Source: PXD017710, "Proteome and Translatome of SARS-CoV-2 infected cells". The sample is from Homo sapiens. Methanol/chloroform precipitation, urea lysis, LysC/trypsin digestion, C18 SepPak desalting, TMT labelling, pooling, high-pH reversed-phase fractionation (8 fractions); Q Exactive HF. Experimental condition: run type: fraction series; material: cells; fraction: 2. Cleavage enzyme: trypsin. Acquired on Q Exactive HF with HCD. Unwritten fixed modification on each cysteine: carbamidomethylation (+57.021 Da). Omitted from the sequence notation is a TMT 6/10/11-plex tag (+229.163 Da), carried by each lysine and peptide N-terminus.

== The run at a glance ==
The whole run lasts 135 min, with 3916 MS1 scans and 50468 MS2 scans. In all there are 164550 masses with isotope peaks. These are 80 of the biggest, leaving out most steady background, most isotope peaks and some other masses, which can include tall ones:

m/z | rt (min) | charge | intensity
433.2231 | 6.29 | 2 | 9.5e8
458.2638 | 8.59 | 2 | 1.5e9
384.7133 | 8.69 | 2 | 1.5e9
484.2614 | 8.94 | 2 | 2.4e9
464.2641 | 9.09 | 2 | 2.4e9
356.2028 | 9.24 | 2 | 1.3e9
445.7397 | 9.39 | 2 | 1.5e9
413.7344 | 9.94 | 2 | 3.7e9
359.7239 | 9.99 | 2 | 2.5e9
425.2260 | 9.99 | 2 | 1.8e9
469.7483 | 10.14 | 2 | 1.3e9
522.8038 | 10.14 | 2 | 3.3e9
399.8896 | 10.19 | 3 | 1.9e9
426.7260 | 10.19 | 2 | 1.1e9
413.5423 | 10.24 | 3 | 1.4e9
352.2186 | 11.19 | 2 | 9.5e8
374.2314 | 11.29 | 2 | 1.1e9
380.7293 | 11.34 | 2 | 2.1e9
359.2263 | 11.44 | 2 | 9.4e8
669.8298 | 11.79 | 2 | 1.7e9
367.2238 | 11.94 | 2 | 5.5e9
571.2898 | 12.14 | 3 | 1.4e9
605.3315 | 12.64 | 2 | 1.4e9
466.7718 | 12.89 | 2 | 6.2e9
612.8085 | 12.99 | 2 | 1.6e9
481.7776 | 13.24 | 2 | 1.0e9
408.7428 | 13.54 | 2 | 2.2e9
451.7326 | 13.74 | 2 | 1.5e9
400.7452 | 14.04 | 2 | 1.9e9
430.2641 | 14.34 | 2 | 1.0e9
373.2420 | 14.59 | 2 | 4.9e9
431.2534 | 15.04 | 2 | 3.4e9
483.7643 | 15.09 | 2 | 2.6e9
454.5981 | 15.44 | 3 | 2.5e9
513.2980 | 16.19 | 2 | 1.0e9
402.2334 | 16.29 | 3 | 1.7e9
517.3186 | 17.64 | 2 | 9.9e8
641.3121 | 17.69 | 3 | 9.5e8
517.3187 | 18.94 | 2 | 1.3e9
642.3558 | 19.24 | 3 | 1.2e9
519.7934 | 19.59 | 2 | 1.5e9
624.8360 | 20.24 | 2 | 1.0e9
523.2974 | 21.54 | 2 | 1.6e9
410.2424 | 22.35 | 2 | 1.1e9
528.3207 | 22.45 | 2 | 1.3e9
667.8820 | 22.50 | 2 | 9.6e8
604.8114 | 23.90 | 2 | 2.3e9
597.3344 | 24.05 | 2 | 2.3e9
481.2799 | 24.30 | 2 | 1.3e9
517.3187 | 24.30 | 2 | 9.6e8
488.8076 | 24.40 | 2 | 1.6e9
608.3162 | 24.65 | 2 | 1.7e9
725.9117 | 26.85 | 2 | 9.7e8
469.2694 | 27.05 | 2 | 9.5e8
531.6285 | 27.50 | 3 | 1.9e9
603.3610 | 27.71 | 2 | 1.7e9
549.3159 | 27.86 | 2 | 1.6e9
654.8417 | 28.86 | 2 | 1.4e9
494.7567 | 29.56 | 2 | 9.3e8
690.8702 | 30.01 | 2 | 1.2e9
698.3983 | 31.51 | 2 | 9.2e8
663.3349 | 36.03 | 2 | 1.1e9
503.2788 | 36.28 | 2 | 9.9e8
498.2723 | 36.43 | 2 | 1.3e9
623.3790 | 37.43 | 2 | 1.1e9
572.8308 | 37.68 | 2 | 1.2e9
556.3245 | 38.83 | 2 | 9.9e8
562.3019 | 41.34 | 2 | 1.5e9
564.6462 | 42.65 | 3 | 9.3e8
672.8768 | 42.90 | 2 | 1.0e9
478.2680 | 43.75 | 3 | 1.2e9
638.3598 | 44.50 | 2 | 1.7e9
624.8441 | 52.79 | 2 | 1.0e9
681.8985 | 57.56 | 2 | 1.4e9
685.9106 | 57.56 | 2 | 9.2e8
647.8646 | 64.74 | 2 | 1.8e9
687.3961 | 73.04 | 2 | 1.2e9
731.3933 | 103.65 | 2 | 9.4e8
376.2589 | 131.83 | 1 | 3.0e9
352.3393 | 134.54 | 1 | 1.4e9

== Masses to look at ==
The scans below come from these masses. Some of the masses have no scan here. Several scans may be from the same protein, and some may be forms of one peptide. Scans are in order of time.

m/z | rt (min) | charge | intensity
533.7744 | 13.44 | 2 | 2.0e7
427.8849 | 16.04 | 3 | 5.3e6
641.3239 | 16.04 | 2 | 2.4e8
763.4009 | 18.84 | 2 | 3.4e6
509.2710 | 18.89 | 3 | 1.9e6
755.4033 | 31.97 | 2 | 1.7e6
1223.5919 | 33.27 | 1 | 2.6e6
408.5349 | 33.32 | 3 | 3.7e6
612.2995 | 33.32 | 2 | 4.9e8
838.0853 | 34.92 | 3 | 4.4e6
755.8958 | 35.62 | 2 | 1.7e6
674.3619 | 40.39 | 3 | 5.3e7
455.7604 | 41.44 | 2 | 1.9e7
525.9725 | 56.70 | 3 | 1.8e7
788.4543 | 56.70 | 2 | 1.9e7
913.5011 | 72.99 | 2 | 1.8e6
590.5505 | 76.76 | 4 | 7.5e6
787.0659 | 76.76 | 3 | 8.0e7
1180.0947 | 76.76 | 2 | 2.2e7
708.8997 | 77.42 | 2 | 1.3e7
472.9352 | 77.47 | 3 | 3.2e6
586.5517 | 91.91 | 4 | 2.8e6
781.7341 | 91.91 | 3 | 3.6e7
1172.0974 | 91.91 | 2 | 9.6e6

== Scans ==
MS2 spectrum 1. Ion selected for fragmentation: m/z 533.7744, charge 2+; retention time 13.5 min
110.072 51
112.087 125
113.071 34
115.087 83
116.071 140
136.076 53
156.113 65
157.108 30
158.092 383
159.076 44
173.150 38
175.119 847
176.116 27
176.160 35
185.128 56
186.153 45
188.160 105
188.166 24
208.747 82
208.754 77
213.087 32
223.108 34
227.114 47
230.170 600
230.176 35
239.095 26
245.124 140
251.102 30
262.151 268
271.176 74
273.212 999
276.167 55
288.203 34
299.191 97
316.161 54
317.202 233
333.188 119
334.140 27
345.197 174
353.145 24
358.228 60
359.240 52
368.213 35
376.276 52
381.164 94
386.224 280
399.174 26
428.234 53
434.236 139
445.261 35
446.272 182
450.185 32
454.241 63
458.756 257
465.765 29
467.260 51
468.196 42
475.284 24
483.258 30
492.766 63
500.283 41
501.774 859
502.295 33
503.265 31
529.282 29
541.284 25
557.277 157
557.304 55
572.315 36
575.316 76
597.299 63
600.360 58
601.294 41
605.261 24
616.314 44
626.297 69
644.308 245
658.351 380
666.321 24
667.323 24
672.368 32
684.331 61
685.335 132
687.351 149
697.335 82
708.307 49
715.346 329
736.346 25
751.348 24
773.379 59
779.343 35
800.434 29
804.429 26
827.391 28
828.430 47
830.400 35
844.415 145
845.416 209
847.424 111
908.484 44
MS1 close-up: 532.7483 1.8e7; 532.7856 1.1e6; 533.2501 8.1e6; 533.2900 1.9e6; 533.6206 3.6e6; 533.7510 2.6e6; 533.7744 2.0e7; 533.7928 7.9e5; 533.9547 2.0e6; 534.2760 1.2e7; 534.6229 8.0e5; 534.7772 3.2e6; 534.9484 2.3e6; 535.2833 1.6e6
Match: DM(+15.99)ESALR 0.99
Marked peaks:
y(1) 175.12
y(2) 288.20
y(3) 359.24
y(4) 446.27
y(5) 575.32
b(1) 345.20
b(4) 708.31
b(5) 779.34
y(1)-H2O 157.11
y(1)-NH3 158.09
y(2)-NH3 271.18
y(5)-H2O 557.30
y(6)-CH4SO 658.35
b(2)-CH4SO 428.23
b(3)-CH4SO 557.28
b(4)-CH4SO 644.31
b(5)-CH4SO 715.35
b(6)-CH4SO 828.43
a(1) 317.20
a(5) 751.35
p-CH4SO++ 501.77
imm(R-NH3) 112.09
whole tag 230.17

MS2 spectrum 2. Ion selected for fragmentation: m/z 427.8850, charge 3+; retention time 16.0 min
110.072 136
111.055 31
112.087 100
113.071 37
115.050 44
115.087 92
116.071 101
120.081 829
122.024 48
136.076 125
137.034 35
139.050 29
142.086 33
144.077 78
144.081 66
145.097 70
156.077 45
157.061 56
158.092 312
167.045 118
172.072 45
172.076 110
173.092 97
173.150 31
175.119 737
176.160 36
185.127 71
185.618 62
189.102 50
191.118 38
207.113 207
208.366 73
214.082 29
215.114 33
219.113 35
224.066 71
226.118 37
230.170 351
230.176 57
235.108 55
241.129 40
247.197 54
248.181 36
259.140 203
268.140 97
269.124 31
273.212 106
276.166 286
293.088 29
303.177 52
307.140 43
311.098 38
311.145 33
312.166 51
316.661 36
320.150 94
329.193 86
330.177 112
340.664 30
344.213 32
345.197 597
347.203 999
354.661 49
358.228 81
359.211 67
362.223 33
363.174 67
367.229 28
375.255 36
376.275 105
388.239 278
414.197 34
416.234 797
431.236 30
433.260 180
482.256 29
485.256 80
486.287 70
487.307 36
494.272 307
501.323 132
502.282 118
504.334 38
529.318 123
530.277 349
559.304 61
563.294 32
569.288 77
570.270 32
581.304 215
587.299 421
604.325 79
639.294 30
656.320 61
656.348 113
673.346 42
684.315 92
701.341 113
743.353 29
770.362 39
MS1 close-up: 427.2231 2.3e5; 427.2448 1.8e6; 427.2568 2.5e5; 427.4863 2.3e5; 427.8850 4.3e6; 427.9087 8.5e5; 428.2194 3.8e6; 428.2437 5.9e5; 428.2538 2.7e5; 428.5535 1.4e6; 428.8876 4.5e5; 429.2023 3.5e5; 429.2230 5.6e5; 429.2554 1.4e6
Match: DANGNSFATR 0.99
Marked peaks:
y(1) 175.12
y(2) 276.17
y(3) 347.20
y(4) 494.27
y(5) 581.30
b(1) 345.20
b(2) 416.23
b(3) 530.28
b(4) 587.30
b(5) 701.34
y(1)-NH3 158.09
y(2)-NH3 259.14
y(3)-H2O 329.19
y(3)-NH3 330.18
y(5)-H2O 563.29
b(4)-H2O 569.29
b(4)-NH3 570.27
b(5)-NH3 684.32
b(6)-H2O 770.36
a(2) 388.24
a(3) 502.28
a(4) 559.30
a(5) 673.35
int NG-CO 144.08
int AT-CO 145.10
int NG 172.07
int AT 173.09
int FA-CO 191.12
int SF-CO 207.11
int FA 219.11
int SF 235.11
imm(R-NH3) 112.09
imm(F) 120.08
whole tag 230.17

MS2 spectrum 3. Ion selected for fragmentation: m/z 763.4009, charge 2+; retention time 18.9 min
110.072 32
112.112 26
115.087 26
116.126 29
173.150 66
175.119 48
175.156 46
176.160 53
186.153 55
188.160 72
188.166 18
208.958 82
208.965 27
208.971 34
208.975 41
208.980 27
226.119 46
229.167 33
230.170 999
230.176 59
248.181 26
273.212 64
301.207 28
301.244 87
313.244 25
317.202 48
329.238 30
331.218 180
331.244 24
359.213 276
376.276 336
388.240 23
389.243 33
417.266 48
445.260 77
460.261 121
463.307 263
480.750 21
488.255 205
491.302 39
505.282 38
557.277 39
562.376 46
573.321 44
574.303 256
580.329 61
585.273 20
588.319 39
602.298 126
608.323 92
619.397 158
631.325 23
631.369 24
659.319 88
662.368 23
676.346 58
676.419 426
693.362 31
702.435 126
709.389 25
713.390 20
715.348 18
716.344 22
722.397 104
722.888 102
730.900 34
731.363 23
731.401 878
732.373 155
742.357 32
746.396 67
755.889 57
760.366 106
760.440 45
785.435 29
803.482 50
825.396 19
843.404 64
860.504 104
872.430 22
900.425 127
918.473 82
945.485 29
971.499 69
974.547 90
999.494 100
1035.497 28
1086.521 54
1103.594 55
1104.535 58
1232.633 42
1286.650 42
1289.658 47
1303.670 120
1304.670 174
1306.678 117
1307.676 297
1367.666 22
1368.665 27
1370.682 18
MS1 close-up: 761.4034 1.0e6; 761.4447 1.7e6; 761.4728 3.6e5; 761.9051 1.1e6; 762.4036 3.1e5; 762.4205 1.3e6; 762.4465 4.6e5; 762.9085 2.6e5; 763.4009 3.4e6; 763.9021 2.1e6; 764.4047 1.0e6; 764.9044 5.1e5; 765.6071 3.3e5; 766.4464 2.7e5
Match: EENGTM(+15.99)GVSK 0.99
Marked peaks:
y(1) 376.28
y(2) 463.31
y(3) 562.38
y(4) 619.40
b(1) 359.21
b(2) 488.26
b(3) 602.30
b(4) 659.32
b(5) 760.37
y(5)-CH4SO 702.44
y(6)-CH4SO 803.48
y(7)-CH4SO 860.50
y(8)-CH4SO 974.55
y(9)-CH4SO 1103.59
b(3)-NH3 585.27
b(5)-H2O 742.36
b(6)-CH4SO 843.40
b(7)-CH4SO 900.43
b(8)-CH4SO 999.49
b(9)-CH4SO 1086.52
a(1) 331.22
a(2) 460.26
a(3) 574.30
a(4) 631.33
a(5) 732.37
p-CH4SO++ 731.40
whole tag 230.17

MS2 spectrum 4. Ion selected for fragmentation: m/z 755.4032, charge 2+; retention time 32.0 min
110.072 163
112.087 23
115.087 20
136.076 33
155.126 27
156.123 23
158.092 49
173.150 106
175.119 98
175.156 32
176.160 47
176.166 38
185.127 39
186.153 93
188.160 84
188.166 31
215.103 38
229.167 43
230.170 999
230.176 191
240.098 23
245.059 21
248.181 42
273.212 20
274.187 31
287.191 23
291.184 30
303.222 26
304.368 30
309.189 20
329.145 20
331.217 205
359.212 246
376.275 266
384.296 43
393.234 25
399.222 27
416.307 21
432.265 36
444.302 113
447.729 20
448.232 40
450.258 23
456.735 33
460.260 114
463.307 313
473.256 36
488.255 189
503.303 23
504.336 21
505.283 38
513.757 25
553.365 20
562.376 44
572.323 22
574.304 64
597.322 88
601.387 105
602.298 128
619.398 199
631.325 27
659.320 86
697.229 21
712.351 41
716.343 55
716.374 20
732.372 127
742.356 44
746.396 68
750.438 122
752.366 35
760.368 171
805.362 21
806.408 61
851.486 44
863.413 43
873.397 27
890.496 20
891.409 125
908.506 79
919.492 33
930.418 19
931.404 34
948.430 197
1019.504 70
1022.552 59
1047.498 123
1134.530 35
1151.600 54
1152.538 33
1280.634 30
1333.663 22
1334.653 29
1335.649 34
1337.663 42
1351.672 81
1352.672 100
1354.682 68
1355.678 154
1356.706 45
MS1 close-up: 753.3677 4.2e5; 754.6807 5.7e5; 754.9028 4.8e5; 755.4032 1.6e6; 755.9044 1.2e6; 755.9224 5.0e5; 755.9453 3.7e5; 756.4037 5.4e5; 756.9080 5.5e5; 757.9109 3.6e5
Relative to scan 3, this peptide measures about 16.00 Da lighter. Shared peaks include scan 3's b(2), b(3), b(4), b(5), y(1), y(2), y(3) and y(4).
Match: EENGTMGVSK 0.99
Marked peaks:
y(1) 376.28
y(2) 463.31
y(3) 562.38
y(4) 619.40
y(5) 750.44
y(6) 851.49
y(7) 908.51
y(8) 1022.55
y(9) 1151.60
b(1) 359.21
b(2) 488.26
b(3) 602.30
b(4) 659.32
b(5) 760.37
b(6) 891.41
b(7) 948.43
b(8) 1047.50
b(9) 1134.53
y(4)-H2O 601.39
y(7)-H2O 890.50
b(5)-H2O 742.36
b(6)-H2O 873.40
b(7)-H2O 930.42
b(7)-NH3 931.40
a(1) 331.22
a(2) 460.26
a(3) 574.30
a(4) 631.33
a(5) 732.37
a(6) 863.41
a(8) 1019.50
p-H2O++ 746.40
whole tag 230.17

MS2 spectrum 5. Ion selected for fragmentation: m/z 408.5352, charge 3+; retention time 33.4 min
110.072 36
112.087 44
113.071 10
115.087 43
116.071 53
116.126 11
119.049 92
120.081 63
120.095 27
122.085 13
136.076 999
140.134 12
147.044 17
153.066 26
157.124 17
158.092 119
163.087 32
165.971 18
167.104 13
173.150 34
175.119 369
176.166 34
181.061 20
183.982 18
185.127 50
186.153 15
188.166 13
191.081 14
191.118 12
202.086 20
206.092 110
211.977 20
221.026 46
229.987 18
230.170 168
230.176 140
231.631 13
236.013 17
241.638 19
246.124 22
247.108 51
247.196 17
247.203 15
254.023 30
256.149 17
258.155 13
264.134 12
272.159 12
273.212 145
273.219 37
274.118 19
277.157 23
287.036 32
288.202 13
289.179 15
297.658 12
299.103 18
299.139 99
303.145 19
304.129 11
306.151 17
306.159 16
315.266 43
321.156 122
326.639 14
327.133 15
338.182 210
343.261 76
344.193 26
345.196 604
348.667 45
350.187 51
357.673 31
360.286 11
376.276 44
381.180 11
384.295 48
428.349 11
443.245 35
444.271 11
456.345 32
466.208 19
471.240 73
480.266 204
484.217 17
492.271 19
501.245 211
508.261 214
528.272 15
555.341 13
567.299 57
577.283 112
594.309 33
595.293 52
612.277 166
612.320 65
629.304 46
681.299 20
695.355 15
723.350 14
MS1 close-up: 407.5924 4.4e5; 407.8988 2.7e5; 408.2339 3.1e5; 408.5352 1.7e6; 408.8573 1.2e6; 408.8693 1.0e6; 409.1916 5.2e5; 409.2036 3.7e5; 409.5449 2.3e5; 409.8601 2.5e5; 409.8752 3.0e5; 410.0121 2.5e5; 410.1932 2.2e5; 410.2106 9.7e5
Match: DYSQYYR 0.99
Marked peaks:
y(1) 175.12
y(2) 338.18
y(3) 501.25
y(4) 629.30
b(1) 345.20
b(2) 508.26
b(3) 595.29
b(4) 723.35
y(1)-NH3 158.09
y(2)-NH3 321.16
y(3)-NH3 484.22
y(4)-NH3 612.28
b(3)-H2O 577.28
a(2) 480.27
a(3) 567.30
a(4) 695.36
int YY-CO 299.14
int YY 327.13
imm(R-NH3) 112.09
imm(Y) 136.08
whole tag 230.17

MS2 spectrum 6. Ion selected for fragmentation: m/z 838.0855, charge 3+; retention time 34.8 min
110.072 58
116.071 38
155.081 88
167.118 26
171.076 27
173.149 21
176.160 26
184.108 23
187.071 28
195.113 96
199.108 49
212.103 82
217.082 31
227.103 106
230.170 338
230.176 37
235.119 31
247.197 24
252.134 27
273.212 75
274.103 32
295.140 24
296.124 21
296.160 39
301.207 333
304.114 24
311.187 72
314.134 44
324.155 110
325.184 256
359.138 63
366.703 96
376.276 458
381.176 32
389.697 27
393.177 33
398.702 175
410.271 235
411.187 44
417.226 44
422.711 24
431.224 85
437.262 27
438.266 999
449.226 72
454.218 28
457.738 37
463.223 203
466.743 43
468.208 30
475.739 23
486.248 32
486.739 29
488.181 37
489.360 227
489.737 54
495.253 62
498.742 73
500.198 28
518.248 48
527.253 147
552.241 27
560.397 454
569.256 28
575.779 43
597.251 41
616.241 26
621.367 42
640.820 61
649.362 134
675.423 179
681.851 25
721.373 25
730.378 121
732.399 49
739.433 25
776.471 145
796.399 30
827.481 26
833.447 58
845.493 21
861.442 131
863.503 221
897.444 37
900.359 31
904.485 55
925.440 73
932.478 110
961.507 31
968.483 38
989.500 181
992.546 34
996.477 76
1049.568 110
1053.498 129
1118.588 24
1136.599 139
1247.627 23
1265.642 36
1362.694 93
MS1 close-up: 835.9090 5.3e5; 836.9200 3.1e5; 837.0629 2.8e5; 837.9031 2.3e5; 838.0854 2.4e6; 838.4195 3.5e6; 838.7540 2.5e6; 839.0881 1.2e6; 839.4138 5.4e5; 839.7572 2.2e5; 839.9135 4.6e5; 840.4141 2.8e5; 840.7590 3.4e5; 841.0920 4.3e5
Match: AHPNM(+15.99)EAGPPESGESTDALK 0.99
Marked peaks:
y(1) 376.28
y(2) 489.36
y(3) 560.40
y(4) 675.42
y(5) 776.47
y(6) 863.50
y(7) 992.55
y(8) 1049.57
y(9) 1136.60
y(10) 1265.64
y(11) 1362.69
y(11)++ 681.85
y(12)++ 730.38
b(1) 301.21
b(2) 438.27
b(4) 649.36
b(4)++ 325.18
b(5) 796.40
b(5)++ 398.70
b(6) 925.44
b(6)++ 463.22
b(7) 996.48
b(7)++ 498.74
b(8) 1053.50
b(8)++ 527.25
b(9)++ 575.78
y(6)-H2O 845.49
y(9)-H2O 1118.59
y(12)-H2O++ 721.37
b(5)-CH4SO 732.40
b(5)-H2O++ 389.70
b(6)-CH4SO 861.44
b(6)-H2O++ 454.22
b(7)-CH4SO 932.48
b(7)-H2O++ 489.74
b(8)-CH4SO 989.50
b(8)-H2O++ 518.25
a(1) 273.21
a(2) 410.27
a(4) 621.37
a(6) 897.44
a(7) 968.48
int GP 155.08
int PP-CO 167.12
int PN-CO 184.11
int GE 187.07
int PP 195.11
int PE-CO 199.11
int PN 212.10
int ES 217.08
int PE 227.10
int HP 235.12
int GPP 252.13
int ESG 274.10
int PES-H2O 296.12
int STD 304.11
int PES 314.13
int PPE 324.16
int PNM(+15.99) 359.14
int GPPE 381.18
int PPES 411.19
int PPESG 468.21
int PNM(+15.99)E 488.18
int PESGE 500.20
int PPESGE 597.25
int PNM(+15.99)EAG 616.24
imm(H) 110.07
whole tag 230.17

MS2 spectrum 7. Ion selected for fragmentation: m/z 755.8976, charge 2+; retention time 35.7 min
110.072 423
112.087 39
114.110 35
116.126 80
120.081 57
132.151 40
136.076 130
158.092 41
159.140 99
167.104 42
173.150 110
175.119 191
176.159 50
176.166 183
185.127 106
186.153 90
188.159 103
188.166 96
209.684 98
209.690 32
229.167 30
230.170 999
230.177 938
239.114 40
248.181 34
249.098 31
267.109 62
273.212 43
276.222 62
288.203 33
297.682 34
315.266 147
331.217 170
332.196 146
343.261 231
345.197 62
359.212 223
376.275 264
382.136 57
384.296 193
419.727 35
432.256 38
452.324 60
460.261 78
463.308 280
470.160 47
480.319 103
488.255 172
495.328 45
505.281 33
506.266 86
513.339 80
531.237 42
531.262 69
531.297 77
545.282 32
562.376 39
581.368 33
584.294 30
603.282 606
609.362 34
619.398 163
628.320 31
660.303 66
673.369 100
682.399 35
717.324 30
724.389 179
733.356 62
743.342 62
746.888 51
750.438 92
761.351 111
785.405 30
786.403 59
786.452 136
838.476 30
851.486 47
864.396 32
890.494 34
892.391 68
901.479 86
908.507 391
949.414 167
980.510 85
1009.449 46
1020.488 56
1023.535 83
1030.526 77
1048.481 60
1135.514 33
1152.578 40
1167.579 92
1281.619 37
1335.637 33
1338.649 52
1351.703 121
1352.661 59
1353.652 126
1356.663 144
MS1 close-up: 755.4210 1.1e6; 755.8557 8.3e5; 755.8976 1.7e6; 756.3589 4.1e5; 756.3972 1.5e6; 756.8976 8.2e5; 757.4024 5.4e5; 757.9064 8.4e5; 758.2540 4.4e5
Against scan 4, the neutral mass is about 0.99 Da heavier. Shared peaks include that scan's b(2), y(1), y(2), y(3), y(4), y(5), y(6) and y(7). Moved by the same mass: scan 4's b(3) to 603.28, b(4) to 660.30, b(5) to 761.35, b(6) to 892.39, b(7) to 949.41.
Match: EEN(+0.98)GTMGVSK 0.99
Marked peaks:
y(1) 376.28
y(2) 463.31
y(3) 562.38
y(4) 619.40
y(5) 750.44
y(6) 851.49
y(7) 908.51
y(8) 1023.54
y(9) 1152.58
b(1) 359.21
b(2) 488.26
b(3) 603.28
b(4) 660.30
b(5) 761.35
b(6) 892.39
b(7) 949.41
b(8) 1048.48
b(9) 1135.51
y(7)-H2O 890.49
b(5)-H2O 743.34
a(1) 331.22
a(2) 460.26
a(5) 733.36
a(6) 864.40
a(8) 1020.49
p-H2O++ 746.89
whole tag 230.17

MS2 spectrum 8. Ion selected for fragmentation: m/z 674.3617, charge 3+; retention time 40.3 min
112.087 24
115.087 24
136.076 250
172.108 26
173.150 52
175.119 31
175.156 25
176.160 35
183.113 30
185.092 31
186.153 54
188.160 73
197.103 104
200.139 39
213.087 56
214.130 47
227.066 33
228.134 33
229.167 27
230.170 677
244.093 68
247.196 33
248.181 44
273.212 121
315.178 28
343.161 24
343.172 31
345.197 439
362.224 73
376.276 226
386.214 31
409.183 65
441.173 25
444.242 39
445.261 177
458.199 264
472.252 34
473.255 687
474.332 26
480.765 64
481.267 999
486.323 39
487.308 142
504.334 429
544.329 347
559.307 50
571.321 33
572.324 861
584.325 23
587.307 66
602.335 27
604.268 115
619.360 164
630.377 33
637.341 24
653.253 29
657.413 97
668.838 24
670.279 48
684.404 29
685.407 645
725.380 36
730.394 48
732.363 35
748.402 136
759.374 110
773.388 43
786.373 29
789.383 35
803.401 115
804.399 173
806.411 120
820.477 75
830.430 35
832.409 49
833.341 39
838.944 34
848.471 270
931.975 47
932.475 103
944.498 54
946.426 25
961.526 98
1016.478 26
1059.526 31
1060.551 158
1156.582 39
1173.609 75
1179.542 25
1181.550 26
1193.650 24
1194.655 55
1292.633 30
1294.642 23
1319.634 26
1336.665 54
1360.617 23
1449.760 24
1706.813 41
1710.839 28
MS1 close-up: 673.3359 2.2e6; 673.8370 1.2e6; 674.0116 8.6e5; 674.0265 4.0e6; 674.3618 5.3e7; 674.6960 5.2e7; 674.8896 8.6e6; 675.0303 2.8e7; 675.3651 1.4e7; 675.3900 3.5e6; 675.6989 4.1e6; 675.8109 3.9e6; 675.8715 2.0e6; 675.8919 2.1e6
Match: DQVIYPDGREDQK 0.99
Marked peaks:
y(1) 376.28
y(2) 504.33
y(3) 619.36
y(4) 748.40
y(6) 961.53
y(6)++ 481.27
y(8) 1173.61
y(8)++ 587.31
y(9) 1336.67
y(9)++ 668.84
y(10) 1449.76
y(10)++ 725.38
y(12)++ 838.94
b(1) 345.20
b(2) 473.26
b(3) 572.32
b(4) 685.41
b(5) 848.47
b(7) 1060.55
b(9)++ 637.34
b(11)++ 759.37
y(2)-H2O 486.32
y(2)-NH3 487.31
y(3)-NH3 602.34
y(4)-H2O 730.39
y(5)-NH3++ 444.24
y(6)-NH3 944.50
y(7)-NH3 1059.53
y(8)-NH3 1156.58
y(9)-NH3 1319.63
y(12)-NH3++ 830.43
a(2) 445.26
a(3) 544.33
a(4) 657.41
a(5) 820.48
int PD-CO 185.09
int QV-CO 200.14
int PD 213.09
int GR 214.13
int QV 228.13
int DQ 244.09
int GRE 343.17
int DGRE 458.20
int PDGRED 670.28
imm(R-NH3) 112.09
imm(Y) 136.08
whole tag 230.17

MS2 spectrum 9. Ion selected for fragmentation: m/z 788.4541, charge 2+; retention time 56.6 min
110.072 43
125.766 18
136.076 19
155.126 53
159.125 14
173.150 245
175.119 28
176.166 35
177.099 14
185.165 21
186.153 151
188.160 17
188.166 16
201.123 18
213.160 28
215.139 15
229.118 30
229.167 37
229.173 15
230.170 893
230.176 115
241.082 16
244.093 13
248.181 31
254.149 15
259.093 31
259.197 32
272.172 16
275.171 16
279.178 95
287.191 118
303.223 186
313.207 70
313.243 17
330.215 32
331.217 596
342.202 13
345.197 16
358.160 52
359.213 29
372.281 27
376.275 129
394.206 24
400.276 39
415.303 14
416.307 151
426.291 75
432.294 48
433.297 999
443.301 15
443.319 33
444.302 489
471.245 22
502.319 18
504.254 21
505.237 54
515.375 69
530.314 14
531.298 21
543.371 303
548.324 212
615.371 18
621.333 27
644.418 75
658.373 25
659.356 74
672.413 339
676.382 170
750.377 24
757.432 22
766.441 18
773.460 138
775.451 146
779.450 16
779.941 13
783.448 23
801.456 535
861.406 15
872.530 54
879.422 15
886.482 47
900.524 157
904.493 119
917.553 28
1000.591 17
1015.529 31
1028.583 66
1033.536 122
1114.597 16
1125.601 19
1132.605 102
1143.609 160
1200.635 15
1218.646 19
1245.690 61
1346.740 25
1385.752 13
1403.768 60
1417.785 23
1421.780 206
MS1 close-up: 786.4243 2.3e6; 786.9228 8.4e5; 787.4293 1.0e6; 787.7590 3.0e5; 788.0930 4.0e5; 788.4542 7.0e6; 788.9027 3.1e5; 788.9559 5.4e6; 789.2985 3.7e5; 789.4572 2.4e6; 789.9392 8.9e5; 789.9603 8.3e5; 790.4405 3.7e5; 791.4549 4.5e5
Match: TIVEEVQDGK 0.99
Marked peaks:
y(1) 376.28
y(2) 433.30
y(3) 548.32
y(4) 676.38
y(5) 775.45
y(6) 904.49
y(7) 1033.54
y(8) 1132.61
y(9) 1245.69
b(1) 331.22
b(2) 444.30
b(3) 543.37
b(4) 672.41
b(5) 801.46
b(6) 900.52
b(7) 1028.58
b(8) 1143.61
b(9) 1200.64
y(3)-H2O 530.31
y(3)-NH3 531.30
y(4)-H2O 658.37
y(4)-NH3 659.36
y(6)-H2O 886.48
y(7)-H2O 1015.53
y(8)-H2O 1114.60
b(2)-H2O 426.29
b(5)-H2O 783.45
b(8)-H2O 1125.60
a(1) 303.22
a(2) 416.31
a(3) 515.38
a(4) 644.42
a(5) 773.46
a(6) 872.53
a(7) 1000.59
p-H2O++ 779.45
p-NH3++ 779.94
int IV-CO 185.17
int VE-CO 201.12
int IV 213.16
int VE 229.12
int EE-H2O 241.08
int QD 244.09
int EE 259.09
int IVE 342.20
int VEE 358.16
int IVEE 471.25
whole tag 230.17

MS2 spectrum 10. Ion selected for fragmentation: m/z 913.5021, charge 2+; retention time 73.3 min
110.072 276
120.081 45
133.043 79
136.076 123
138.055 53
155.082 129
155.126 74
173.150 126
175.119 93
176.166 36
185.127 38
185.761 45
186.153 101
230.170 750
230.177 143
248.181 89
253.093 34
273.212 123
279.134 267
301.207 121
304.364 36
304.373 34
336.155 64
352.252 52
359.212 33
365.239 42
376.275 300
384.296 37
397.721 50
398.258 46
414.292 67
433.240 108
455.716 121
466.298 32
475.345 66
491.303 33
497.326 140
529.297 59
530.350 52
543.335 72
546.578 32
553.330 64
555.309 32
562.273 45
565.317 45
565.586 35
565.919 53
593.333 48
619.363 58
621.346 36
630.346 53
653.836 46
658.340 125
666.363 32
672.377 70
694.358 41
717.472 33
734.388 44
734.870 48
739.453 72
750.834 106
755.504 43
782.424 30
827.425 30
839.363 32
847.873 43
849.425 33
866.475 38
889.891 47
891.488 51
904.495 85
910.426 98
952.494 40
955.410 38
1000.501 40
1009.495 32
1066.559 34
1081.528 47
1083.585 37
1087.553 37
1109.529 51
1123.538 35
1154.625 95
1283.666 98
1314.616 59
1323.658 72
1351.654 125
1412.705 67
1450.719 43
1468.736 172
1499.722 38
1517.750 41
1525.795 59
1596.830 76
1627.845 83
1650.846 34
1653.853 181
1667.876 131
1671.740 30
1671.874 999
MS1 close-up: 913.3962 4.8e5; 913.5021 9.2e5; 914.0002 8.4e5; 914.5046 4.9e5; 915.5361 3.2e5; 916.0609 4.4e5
Match: ALEEANTELEVK + a sodium ion in place of a proton (+21.982 Da) (site open) 0.90
Marked peaks:
y(1) 376.28
y(2) 475.35
y(4) 717.47
y(7) 1083.59
y(8) 1154.63
y(9) 1283.67
y(10) 1412.71
y(11) 1525.80
b(1) 301.21
b(2) 414.29
b(3) 543.34
b(4) 672.38
b(8) 1109.53
b(10) 1351.65
b(11) 1450.72
y(7)-NH3 1066.56
a(1) 273.21
a(8) 1081.53
a(10) 1323.66
p-H2O++ 904.50
whole tag 230.17

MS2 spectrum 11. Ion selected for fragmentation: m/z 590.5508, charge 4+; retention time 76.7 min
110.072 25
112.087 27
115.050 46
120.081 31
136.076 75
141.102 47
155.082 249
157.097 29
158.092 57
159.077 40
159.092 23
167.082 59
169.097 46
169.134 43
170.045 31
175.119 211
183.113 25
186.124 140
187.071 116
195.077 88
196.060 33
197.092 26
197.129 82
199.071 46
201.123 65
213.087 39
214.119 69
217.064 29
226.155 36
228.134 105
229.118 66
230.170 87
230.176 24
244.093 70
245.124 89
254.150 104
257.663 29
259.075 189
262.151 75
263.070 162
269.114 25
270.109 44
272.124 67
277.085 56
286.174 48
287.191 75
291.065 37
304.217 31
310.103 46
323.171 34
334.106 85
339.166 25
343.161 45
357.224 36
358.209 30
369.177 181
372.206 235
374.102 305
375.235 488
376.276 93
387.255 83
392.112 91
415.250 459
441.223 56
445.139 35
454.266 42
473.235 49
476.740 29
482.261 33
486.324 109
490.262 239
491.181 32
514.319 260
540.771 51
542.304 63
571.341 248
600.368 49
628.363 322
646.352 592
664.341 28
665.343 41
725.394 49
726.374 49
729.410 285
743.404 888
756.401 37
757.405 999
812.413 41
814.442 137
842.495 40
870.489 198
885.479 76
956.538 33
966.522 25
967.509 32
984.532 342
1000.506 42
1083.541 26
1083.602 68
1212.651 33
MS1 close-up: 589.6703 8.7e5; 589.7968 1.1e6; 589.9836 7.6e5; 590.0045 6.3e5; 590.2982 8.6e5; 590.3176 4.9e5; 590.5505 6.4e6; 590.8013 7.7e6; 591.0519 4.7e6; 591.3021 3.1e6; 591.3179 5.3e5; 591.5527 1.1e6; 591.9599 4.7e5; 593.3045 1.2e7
Match: GQVGGEINVEM(+15.99)DAAPGVDLSR 0.99
Marked peaks:
y(1) 175.12
y(2) 262.15
y(3) 375.24
y(4) 490.26
y(6) 646.35
y(7) 743.40
y(7)++ 372.21
y(8) 814.44
y(9) 885.48
y(10) 1000.51
b(1) 287.19
b(2) 415.25
b(3) 514.32
b(4) 571.34
b(5) 628.36
b(6) 757.41
b(7) 870.49
b(8) 984.53
b(9) 1083.60
b(10) 1212.65
y(1)-NH3 158.09
y(2)-NH3 245.12
y(3)-H2O 357.22
y(3)-NH3 358.21
y(4)-NH3 473.24
y(7)-H2O 725.39
y(7)-NH3 726.37
y(11)-CH4SO 1083.54
b(8)-H2O 966.52
b(8)-NH3 967.51
a(2) 387.26
a(3) 486.32
a(5) 600.37
a(6) 729.41
a(7) 842.50
a(8) 956.54
int GG 115.05
int AP-CO 141.10
int PG 155.08
int VG 157.10
int GE-CO 159.08
int AP 169.10
int LS-H2O 183.11
int NV-CO 186.12
int GE 187.07
int LS 201.12
int NV 214.12
int QV 228.13
int VE 229.12
int GGE 244.09
int PGV 254.15
int EM(+15.99)-H2O 259.08
int M(+15.99)D 263.07
int GVD 272.12
int EM(+15.99) 277.09
int M(+15.99)DA 334.11
int NVE 343.16
int PGVD 369.18
int EM(+15.99)D-H2O 374.10
int EM(+15.99)D 392.11
int PGVDL 482.26
int VEM(+15.99)D 491.18
imm(R-NH3) 112.09
whole tag 230.17

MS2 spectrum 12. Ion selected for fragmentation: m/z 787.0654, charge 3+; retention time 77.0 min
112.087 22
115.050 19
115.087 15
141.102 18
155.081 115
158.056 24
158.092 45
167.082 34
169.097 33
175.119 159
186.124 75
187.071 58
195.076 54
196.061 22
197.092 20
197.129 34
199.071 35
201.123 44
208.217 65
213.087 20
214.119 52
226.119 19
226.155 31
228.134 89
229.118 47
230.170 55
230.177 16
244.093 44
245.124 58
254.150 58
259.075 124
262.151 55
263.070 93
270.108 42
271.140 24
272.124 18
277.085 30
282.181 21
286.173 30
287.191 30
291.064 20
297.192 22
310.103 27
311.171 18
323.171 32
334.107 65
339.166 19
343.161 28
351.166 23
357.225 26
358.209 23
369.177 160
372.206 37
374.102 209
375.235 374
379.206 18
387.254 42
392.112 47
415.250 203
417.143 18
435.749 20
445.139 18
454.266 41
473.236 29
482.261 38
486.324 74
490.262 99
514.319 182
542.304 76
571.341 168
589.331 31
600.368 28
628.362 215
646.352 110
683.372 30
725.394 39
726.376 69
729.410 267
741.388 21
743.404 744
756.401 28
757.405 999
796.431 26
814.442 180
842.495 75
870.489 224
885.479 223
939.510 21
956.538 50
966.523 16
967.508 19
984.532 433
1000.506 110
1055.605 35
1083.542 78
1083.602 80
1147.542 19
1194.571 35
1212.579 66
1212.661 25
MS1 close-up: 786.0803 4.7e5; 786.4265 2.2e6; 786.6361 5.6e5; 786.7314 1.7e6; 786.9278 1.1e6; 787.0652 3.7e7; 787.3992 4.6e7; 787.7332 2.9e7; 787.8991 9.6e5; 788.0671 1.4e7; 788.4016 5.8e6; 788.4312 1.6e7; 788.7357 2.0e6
Same neutral mass as scan 11, at another charge and at about the same time. The peaks in common include scan 11's y(3), y(4), y(6), y(7), y(7)++, y(8), y(9) and y(10).
Match: GQVGGEINVEM(+15.99)DAAPGVDLSR 0.99
Marked peaks:
y(1) 175.12
y(2) 262.15
y(3) 375.24
y(4) 490.26
y(5) 589.33
y(6) 646.35
y(7) 743.40
y(7)++ 372.21
y(8) 814.44
y(9) 885.48
y(10) 1000.51
y(11) 1147.54
b(1) 287.19
b(2) 415.25
b(3) 514.32
b(4) 571.34
b(5) 628.36
b(6) 757.41
b(7) 870.49
b(8) 984.53
b(9) 1083.60
y(1)-NH3 158.09
y(2)-NH3 245.12
y(3)-H2O 357.23
y(3)-NH3 358.21
y(4)-NH3 473.24
y(7)-H2O 725.39
y(7)-NH3 726.38
y(8)-H2O 796.43
y(11)-CH4SO 1083.54
y(12)-CH4SO 1212.58
b(8)-H2O 966.52
b(8)-NH3 967.51
a(2) 387.25
a(3) 486.32
a(5) 600.37
a(6) 729.41
a(7) 842.50
a(8) 956.54
a(9) 1055.61
int GG 115.05
int AP-CO 141.10
int PG 155.08
int AP 169.10
int NV-CO 186.12
int GE 187.07
int LS 201.12
int NV 214.12
int APG 226.12
int QV 228.13
int VE 229.12
int GGE 244.09
int PGV 254.15
int EM(+15.99)-H2O 259.08
int M(+15.99)D 263.07
int GVD 272.12
int EM(+15.99) 277.09
int M(+15.99)DA 334.11
int NVE 343.16
int PGVD 369.18
int EM(+15.99)D-H2O 374.10
int EM(+15.99)D 392.11
int PGVDL 482.26
imm(R-NH3) 112.09
whole tag 230.17

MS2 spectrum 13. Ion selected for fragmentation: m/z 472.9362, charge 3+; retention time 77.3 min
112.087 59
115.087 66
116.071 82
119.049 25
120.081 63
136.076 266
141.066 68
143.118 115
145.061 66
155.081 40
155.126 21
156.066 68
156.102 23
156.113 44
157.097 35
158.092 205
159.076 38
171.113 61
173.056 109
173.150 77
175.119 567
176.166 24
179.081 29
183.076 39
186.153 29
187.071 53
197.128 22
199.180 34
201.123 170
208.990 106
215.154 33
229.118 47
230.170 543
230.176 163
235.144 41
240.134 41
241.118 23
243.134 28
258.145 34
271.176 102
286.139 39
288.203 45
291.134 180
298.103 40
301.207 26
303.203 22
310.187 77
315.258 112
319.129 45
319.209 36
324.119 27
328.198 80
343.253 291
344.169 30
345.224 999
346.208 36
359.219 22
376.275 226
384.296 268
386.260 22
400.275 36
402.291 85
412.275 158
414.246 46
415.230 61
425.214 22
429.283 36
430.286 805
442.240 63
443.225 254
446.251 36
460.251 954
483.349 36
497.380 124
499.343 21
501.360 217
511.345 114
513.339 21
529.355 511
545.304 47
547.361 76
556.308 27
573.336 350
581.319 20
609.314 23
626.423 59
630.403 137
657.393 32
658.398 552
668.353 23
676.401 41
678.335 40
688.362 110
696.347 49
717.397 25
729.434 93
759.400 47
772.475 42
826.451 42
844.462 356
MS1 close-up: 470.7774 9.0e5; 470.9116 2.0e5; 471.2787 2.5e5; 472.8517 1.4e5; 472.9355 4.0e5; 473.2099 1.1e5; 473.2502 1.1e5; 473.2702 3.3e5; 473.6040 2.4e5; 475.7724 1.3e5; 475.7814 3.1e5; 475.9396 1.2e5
Match: LSVEADIN(+0.98)GLR 0.99
Marked peaks:
y(1) 175.12
y(2) 288.20
y(3) 345.22
y(4) 460.25
y(5) 573.34
y(6) 688.36
y(7) 759.40
b(1) 343.25
b(2) 430.29
b(3) 529.36
b(4) 658.40
b(5) 729.43
b(6) 844.46
y(1)-NH3 158.09
y(2)-NH3 271.18
y(3)-NH3 328.20
y(4)-H2O 442.24
y(4)-NH3 443.23
y(5)-NH3 556.31
b(2)-H2O 412.28
b(3)-H2O 511.35
b(6)-H2O 826.45
a(1) 315.26
a(2) 402.29
a(3) 501.36
a(4) 630.40
int GL-CO 143.12
int N(+0.98)G-CO 145.06
int AD-CO 159.08
int GL 171.11
int N(+0.98)G 173.06
int AD 187.07
int VE-CO 201.12
int VE 229.12
int IN(+0.98)G 286.14
imm(R-NH3) 112.09
whole tag 230.17

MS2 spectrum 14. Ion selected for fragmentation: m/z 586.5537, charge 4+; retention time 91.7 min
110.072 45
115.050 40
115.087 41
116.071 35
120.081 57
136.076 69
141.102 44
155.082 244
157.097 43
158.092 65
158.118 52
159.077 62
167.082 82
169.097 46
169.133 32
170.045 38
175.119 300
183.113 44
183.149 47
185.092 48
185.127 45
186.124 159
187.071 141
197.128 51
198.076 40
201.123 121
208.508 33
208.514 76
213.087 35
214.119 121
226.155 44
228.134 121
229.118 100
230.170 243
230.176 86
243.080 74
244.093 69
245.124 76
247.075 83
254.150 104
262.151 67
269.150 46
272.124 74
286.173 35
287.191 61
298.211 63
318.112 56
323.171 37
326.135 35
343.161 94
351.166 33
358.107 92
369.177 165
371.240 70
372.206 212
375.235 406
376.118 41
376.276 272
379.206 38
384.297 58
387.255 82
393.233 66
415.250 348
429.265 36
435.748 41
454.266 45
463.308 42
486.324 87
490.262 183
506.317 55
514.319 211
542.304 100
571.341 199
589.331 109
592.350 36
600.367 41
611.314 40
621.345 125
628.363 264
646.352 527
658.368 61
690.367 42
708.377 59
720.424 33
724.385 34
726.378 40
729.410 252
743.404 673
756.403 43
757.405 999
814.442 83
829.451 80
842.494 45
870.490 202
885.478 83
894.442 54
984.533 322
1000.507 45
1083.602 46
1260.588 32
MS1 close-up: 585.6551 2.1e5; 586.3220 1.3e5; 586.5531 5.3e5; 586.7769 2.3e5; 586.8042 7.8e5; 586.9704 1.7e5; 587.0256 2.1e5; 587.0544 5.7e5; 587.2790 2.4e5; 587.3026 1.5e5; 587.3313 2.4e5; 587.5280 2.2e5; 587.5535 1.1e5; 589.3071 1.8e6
Against scan 11, the neutral mass is about 15.99 Da lighter. Shared peaks include that scan's y(3), y(4), y(6), y(7), y(7)++, y(8), y(9) and y(10).
Match: GQVGGEINVEMDAAPGVDLSR 0.99
Marked peaks:
y(1) 175.12
y(2) 262.15
y(3) 375.24
y(4) 490.26
y(5) 589.33
y(6) 646.35
y(7) 743.40
y(7)++ 372.21
y(8) 814.44
y(9) 885.48
y(10) 1000.51
y(12) 1260.59
b(1) 287.19
b(2) 415.25
b(3) 514.32
b(4) 571.34
b(5) 628.36
b(6) 757.41
b(7) 870.49
b(8) 984.53
b(9) 1083.60
y(1)-NH3 158.09
y(2)-NH3 245.12
y(7)-NH3 726.38
a(2) 387.26
a(3) 486.32
a(5) 600.37
a(6) 729.41
a(7) 842.49
int GG 115.05
int AP-CO 141.10
int PG 155.08
int VG 157.10
int GE-CO 159.08
int AP 169.10
int LS-H2O 183.11
int NV-CO 186.12
int GE 187.07
int LS 201.12
int NV 214.12
int QV 228.13
int VE 229.12
int GGE 244.09
int MD 247.08
int PGV 254.15
int GVD 272.12
int MDA 318.11
int NVE 343.16
int EMD-H2O 358.11
int PGVD 369.18
int EMD 376.12
whole tag 230.17

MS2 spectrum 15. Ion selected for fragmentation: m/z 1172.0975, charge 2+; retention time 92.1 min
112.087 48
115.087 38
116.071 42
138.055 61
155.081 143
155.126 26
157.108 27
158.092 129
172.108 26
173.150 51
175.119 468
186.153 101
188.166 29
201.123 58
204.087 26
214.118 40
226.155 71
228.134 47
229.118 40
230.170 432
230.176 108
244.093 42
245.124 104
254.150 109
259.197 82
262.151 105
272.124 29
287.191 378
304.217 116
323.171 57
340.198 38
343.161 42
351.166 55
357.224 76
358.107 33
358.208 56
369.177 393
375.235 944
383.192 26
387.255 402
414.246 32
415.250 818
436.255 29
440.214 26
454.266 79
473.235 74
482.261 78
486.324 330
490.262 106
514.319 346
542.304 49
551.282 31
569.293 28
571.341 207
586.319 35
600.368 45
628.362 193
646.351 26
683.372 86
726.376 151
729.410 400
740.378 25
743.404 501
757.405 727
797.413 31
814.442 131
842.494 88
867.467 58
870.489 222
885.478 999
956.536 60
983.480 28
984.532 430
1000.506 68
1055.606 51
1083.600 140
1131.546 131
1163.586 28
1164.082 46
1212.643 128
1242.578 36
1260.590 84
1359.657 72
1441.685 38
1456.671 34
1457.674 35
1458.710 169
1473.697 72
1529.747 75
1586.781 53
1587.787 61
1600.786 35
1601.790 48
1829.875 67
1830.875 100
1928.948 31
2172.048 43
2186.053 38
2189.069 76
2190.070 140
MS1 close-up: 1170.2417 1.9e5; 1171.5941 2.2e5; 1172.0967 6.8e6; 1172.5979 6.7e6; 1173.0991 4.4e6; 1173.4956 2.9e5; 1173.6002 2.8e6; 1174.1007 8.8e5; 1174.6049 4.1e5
Same neutral mass as scan 14, at another charge and at about the same time. Shared peaks include scan 14's y(3), y(4), y(6), y(7), y(8), y(9), y(10) and y(12).
Match: GQVGGEINVEMDAAPGVDLSR 0.99
Marked peaks:
y(1) 175.12
y(2) 262.15
y(3) 375.24
y(4) 490.26
y(6) 646.35
y(7) 743.40
y(8) 814.44
y(9) 885.48
y(10) 1000.51
y(11) 1131.55
y(12) 1260.59
y(13) 1359.66
y(14) 1473.70
y(15) 1586.78
y(18) 1829.88
y(19) 1928.95
b(1) 287.19
b(2) 415.25
b(3) 514.32
b(4) 571.34
b(5) 628.36
b(6) 757.41
b(7) 870.49
b(8) 984.53
b(9) 1083.60
b(10) 1212.64
b(12) 1458.71
b(13) 1529.75
b(14) 1600.79
y(1)-H2O 157.11
y(1)-NH3 158.09
y(2)-NH3 245.12
y(3)-H2O 357.22
y(3)-NH3 358.21
y(4)-NH3 473.24
y(7)-NH3 726.38
y(8)-NH3 797.41
y(9)-H2O 867.47
y(10)-NH3 983.48
y(12)-H2O 1242.58
y(14)-NH3 1456.67
b(6)-NH3 740.38
b(12)-NH3 1441.69
a(1) 259.20
a(2) 387.26
a(3) 486.32
a(5) 600.37
a(6) 729.41
a(7) 842.49
a(8) 956.54
a(9) 1055.61
p-NH3++ 1163.59
int PG 155.08
int LS 201.12
int NV 214.12
int QV 228.13
int VE 229.12
int GGE 244.09
int PGV 254.15
int GVD 272.12
int NVE 343.16
int PGVD 369.18
int PGVDL 482.26
int PGVDLS 569.29
imm(R-NH3) 112.09
whole tag 230.17
p-NH3++ M+1 1164.08
y(14)-NH3 M+1 1457.67
y(15) M+1 1587.79
b(14) M+1 1601.79
y(18) M+1 1830.88

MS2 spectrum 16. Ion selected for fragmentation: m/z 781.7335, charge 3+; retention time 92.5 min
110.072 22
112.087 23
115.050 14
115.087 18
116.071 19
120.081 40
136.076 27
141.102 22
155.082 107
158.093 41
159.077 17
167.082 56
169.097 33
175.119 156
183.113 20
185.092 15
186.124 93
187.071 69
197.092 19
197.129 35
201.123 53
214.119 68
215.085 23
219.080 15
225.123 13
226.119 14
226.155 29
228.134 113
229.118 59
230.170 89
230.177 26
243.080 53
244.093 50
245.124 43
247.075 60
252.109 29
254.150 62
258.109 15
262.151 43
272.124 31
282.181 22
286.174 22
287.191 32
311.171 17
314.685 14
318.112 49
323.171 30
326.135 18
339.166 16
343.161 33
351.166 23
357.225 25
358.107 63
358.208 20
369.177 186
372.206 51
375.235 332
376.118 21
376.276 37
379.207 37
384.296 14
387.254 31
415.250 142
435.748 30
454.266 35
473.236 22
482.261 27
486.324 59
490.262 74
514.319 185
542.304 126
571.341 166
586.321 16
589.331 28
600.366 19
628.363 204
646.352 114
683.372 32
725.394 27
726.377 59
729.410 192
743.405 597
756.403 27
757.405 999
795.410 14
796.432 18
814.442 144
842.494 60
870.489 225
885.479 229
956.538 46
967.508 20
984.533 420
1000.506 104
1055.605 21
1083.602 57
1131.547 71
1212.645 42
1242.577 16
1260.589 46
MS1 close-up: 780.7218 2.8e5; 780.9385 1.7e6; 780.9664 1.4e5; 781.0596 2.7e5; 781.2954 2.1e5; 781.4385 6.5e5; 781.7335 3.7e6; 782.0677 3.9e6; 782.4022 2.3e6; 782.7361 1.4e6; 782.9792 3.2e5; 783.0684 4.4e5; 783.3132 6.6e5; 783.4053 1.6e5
The same neutral mass as scan 15, at another charge and at about the same time. Shared peaks include scan 15's y(4), y(6), y(7), y(8), y(9), y(10), y(11) and y(12).
Match: GQVGGEINVEMDAAPGVDLSR 0.99
Marked peaks:
y(1) 175.12
y(2) 262.15
y(3) 375.24
y(4) 490.26
y(5) 589.33
y(6) 646.35
y(7) 743.41
y(7)++ 372.21
y(8) 814.44
y(9) 885.48
y(10) 1000.51
y(11) 1131.55
y(12) 1260.59
b(1) 287.19
b(2) 415.25
b(3) 514.32
b(4) 571.34
b(5) 628.36
b(6) 757.41
b(7) 870.49
b(8) 984.53
b(9) 1083.60
b(10) 1212.65
y(1)-NH3 158.09
y(2)-NH3 245.12
y(3)-H2O 357.23
y(3)-NH3 358.21
y(4)-NH3 473.24
y(7)-H2O 725.39
y(7)-NH3 726.38
y(8)-H2O 796.43
y(12)-H2O 1242.58
b(8)-NH3 967.51
a(2) 387.25
a(3) 486.32
a(5) 600.37
a(6) 729.41
a(7) 842.49
a(8) 956.54
a(9) 1055.61
int GG 115.05
int AP-CO 141.10
int PG 155.08
int GE-CO 159.08
int AP 169.10
int LS-H2O 183.11
int NV-CO 186.12
int GE 187.07
int LS 201.12
int NV 214.12
int MD-CO 219.08
int APG 226.12
int QV 228.13
int VE 229.12
int GGE 244.09
int MD 247.08
int PGV 254.15
int DAA 258.11
int GVD 272.12
int MDA 318.11
int NVE 343.16
int EMD-H2O 358.11
int PGVD 369.18
int EMD 376.12
int PGVDL 482.26
imm(R-NH3) 112.09
whole tag 230.17

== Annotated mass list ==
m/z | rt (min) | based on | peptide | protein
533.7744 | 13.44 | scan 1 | DM(+15.99)ESALR | CASP4
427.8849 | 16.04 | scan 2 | DANGNSFATR | RPS4X (or a close relative)
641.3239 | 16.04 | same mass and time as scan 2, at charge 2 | DANGNSFATR | RPS4X (or a close relative)
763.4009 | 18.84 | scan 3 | EENGTM(+15.99)GVSK | THOC2
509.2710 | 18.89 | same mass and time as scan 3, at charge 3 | EENGTM(+15.99)GVSK | THOC2
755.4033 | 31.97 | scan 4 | EENGTMGVSK | THOC2
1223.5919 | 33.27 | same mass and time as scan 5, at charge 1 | DYSQYYR | KRT17 (or a close relative), a contaminant
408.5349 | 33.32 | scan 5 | DYSQYYR | KRT17 (or a close relative), a contaminant
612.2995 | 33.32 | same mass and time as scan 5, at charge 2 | DYSQYYR | KRT17 (or a close relative), a contaminant
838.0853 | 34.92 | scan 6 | AHPNM(+15.99)EAGPPESGESTDALK | CASP4
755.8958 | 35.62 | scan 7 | EEN(+0.98)GTMGVSK | THOC2
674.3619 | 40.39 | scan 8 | DQVIYPDGREDQK | ABCD3
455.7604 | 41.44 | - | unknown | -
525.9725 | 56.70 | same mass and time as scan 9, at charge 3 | TIVEEVQDGK | KRT17 (or a close relative), a contaminant
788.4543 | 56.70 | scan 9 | TIVEEVQDGK | KRT17 (or a close relative), a contaminant
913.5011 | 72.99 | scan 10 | ALEEANTELEVK with a sodium ion in place of a proton (+21.982 Da); the site is not settled | KRT17 (or a close relative), a contaminant
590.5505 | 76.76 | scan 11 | GQVGGEINVEM(+15.99)DAAPGVDLSR | KRT17 (or a close relative), a contaminant
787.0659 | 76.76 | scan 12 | GQVGGEINVEM(+15.99)DAAPGVDLSR | KRT17 (or a close relative), a contaminant
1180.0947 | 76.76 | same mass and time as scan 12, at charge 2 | GQVGGEINVEM(+15.99)DAAPGVDLSR | KRT17 (or a close relative), a contaminant
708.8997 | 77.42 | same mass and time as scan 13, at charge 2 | LSVEADIN(+0.98)GLR | KRT17 (or a close relative), a contaminant
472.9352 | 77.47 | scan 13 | LSVEADIN(+0.98)GLR | KRT17 (or a close relative), a contaminant
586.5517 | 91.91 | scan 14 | GQVGGEINVEMDAAPGVDLSR | KRT17 (or a close relative), a contaminant
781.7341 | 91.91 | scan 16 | GQVGGEINVEMDAAPGVDLSR | KRT17 (or a close relative), a contaminant
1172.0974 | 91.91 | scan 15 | GQVGGEINVEMDAAPGVDLSR | KRT17 (or a close relative), a contaminant

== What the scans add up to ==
- Scans 1 and 6: 2 peptides of Caspase-4 (CASP4, P49662). These scans cover residues 88-107 and 183-189 of its 377 residues.
- Scans 5, 9, 10, 11, 12, 13, 14, 15 and 16: 5 peptides of Keratin, type I cytoskeletal 17 (KRT17, Q04695), a common contaminant. These scans cover residues 104-115, 130-136, 181-191, 231-251 and 410-419 of its 432 residues.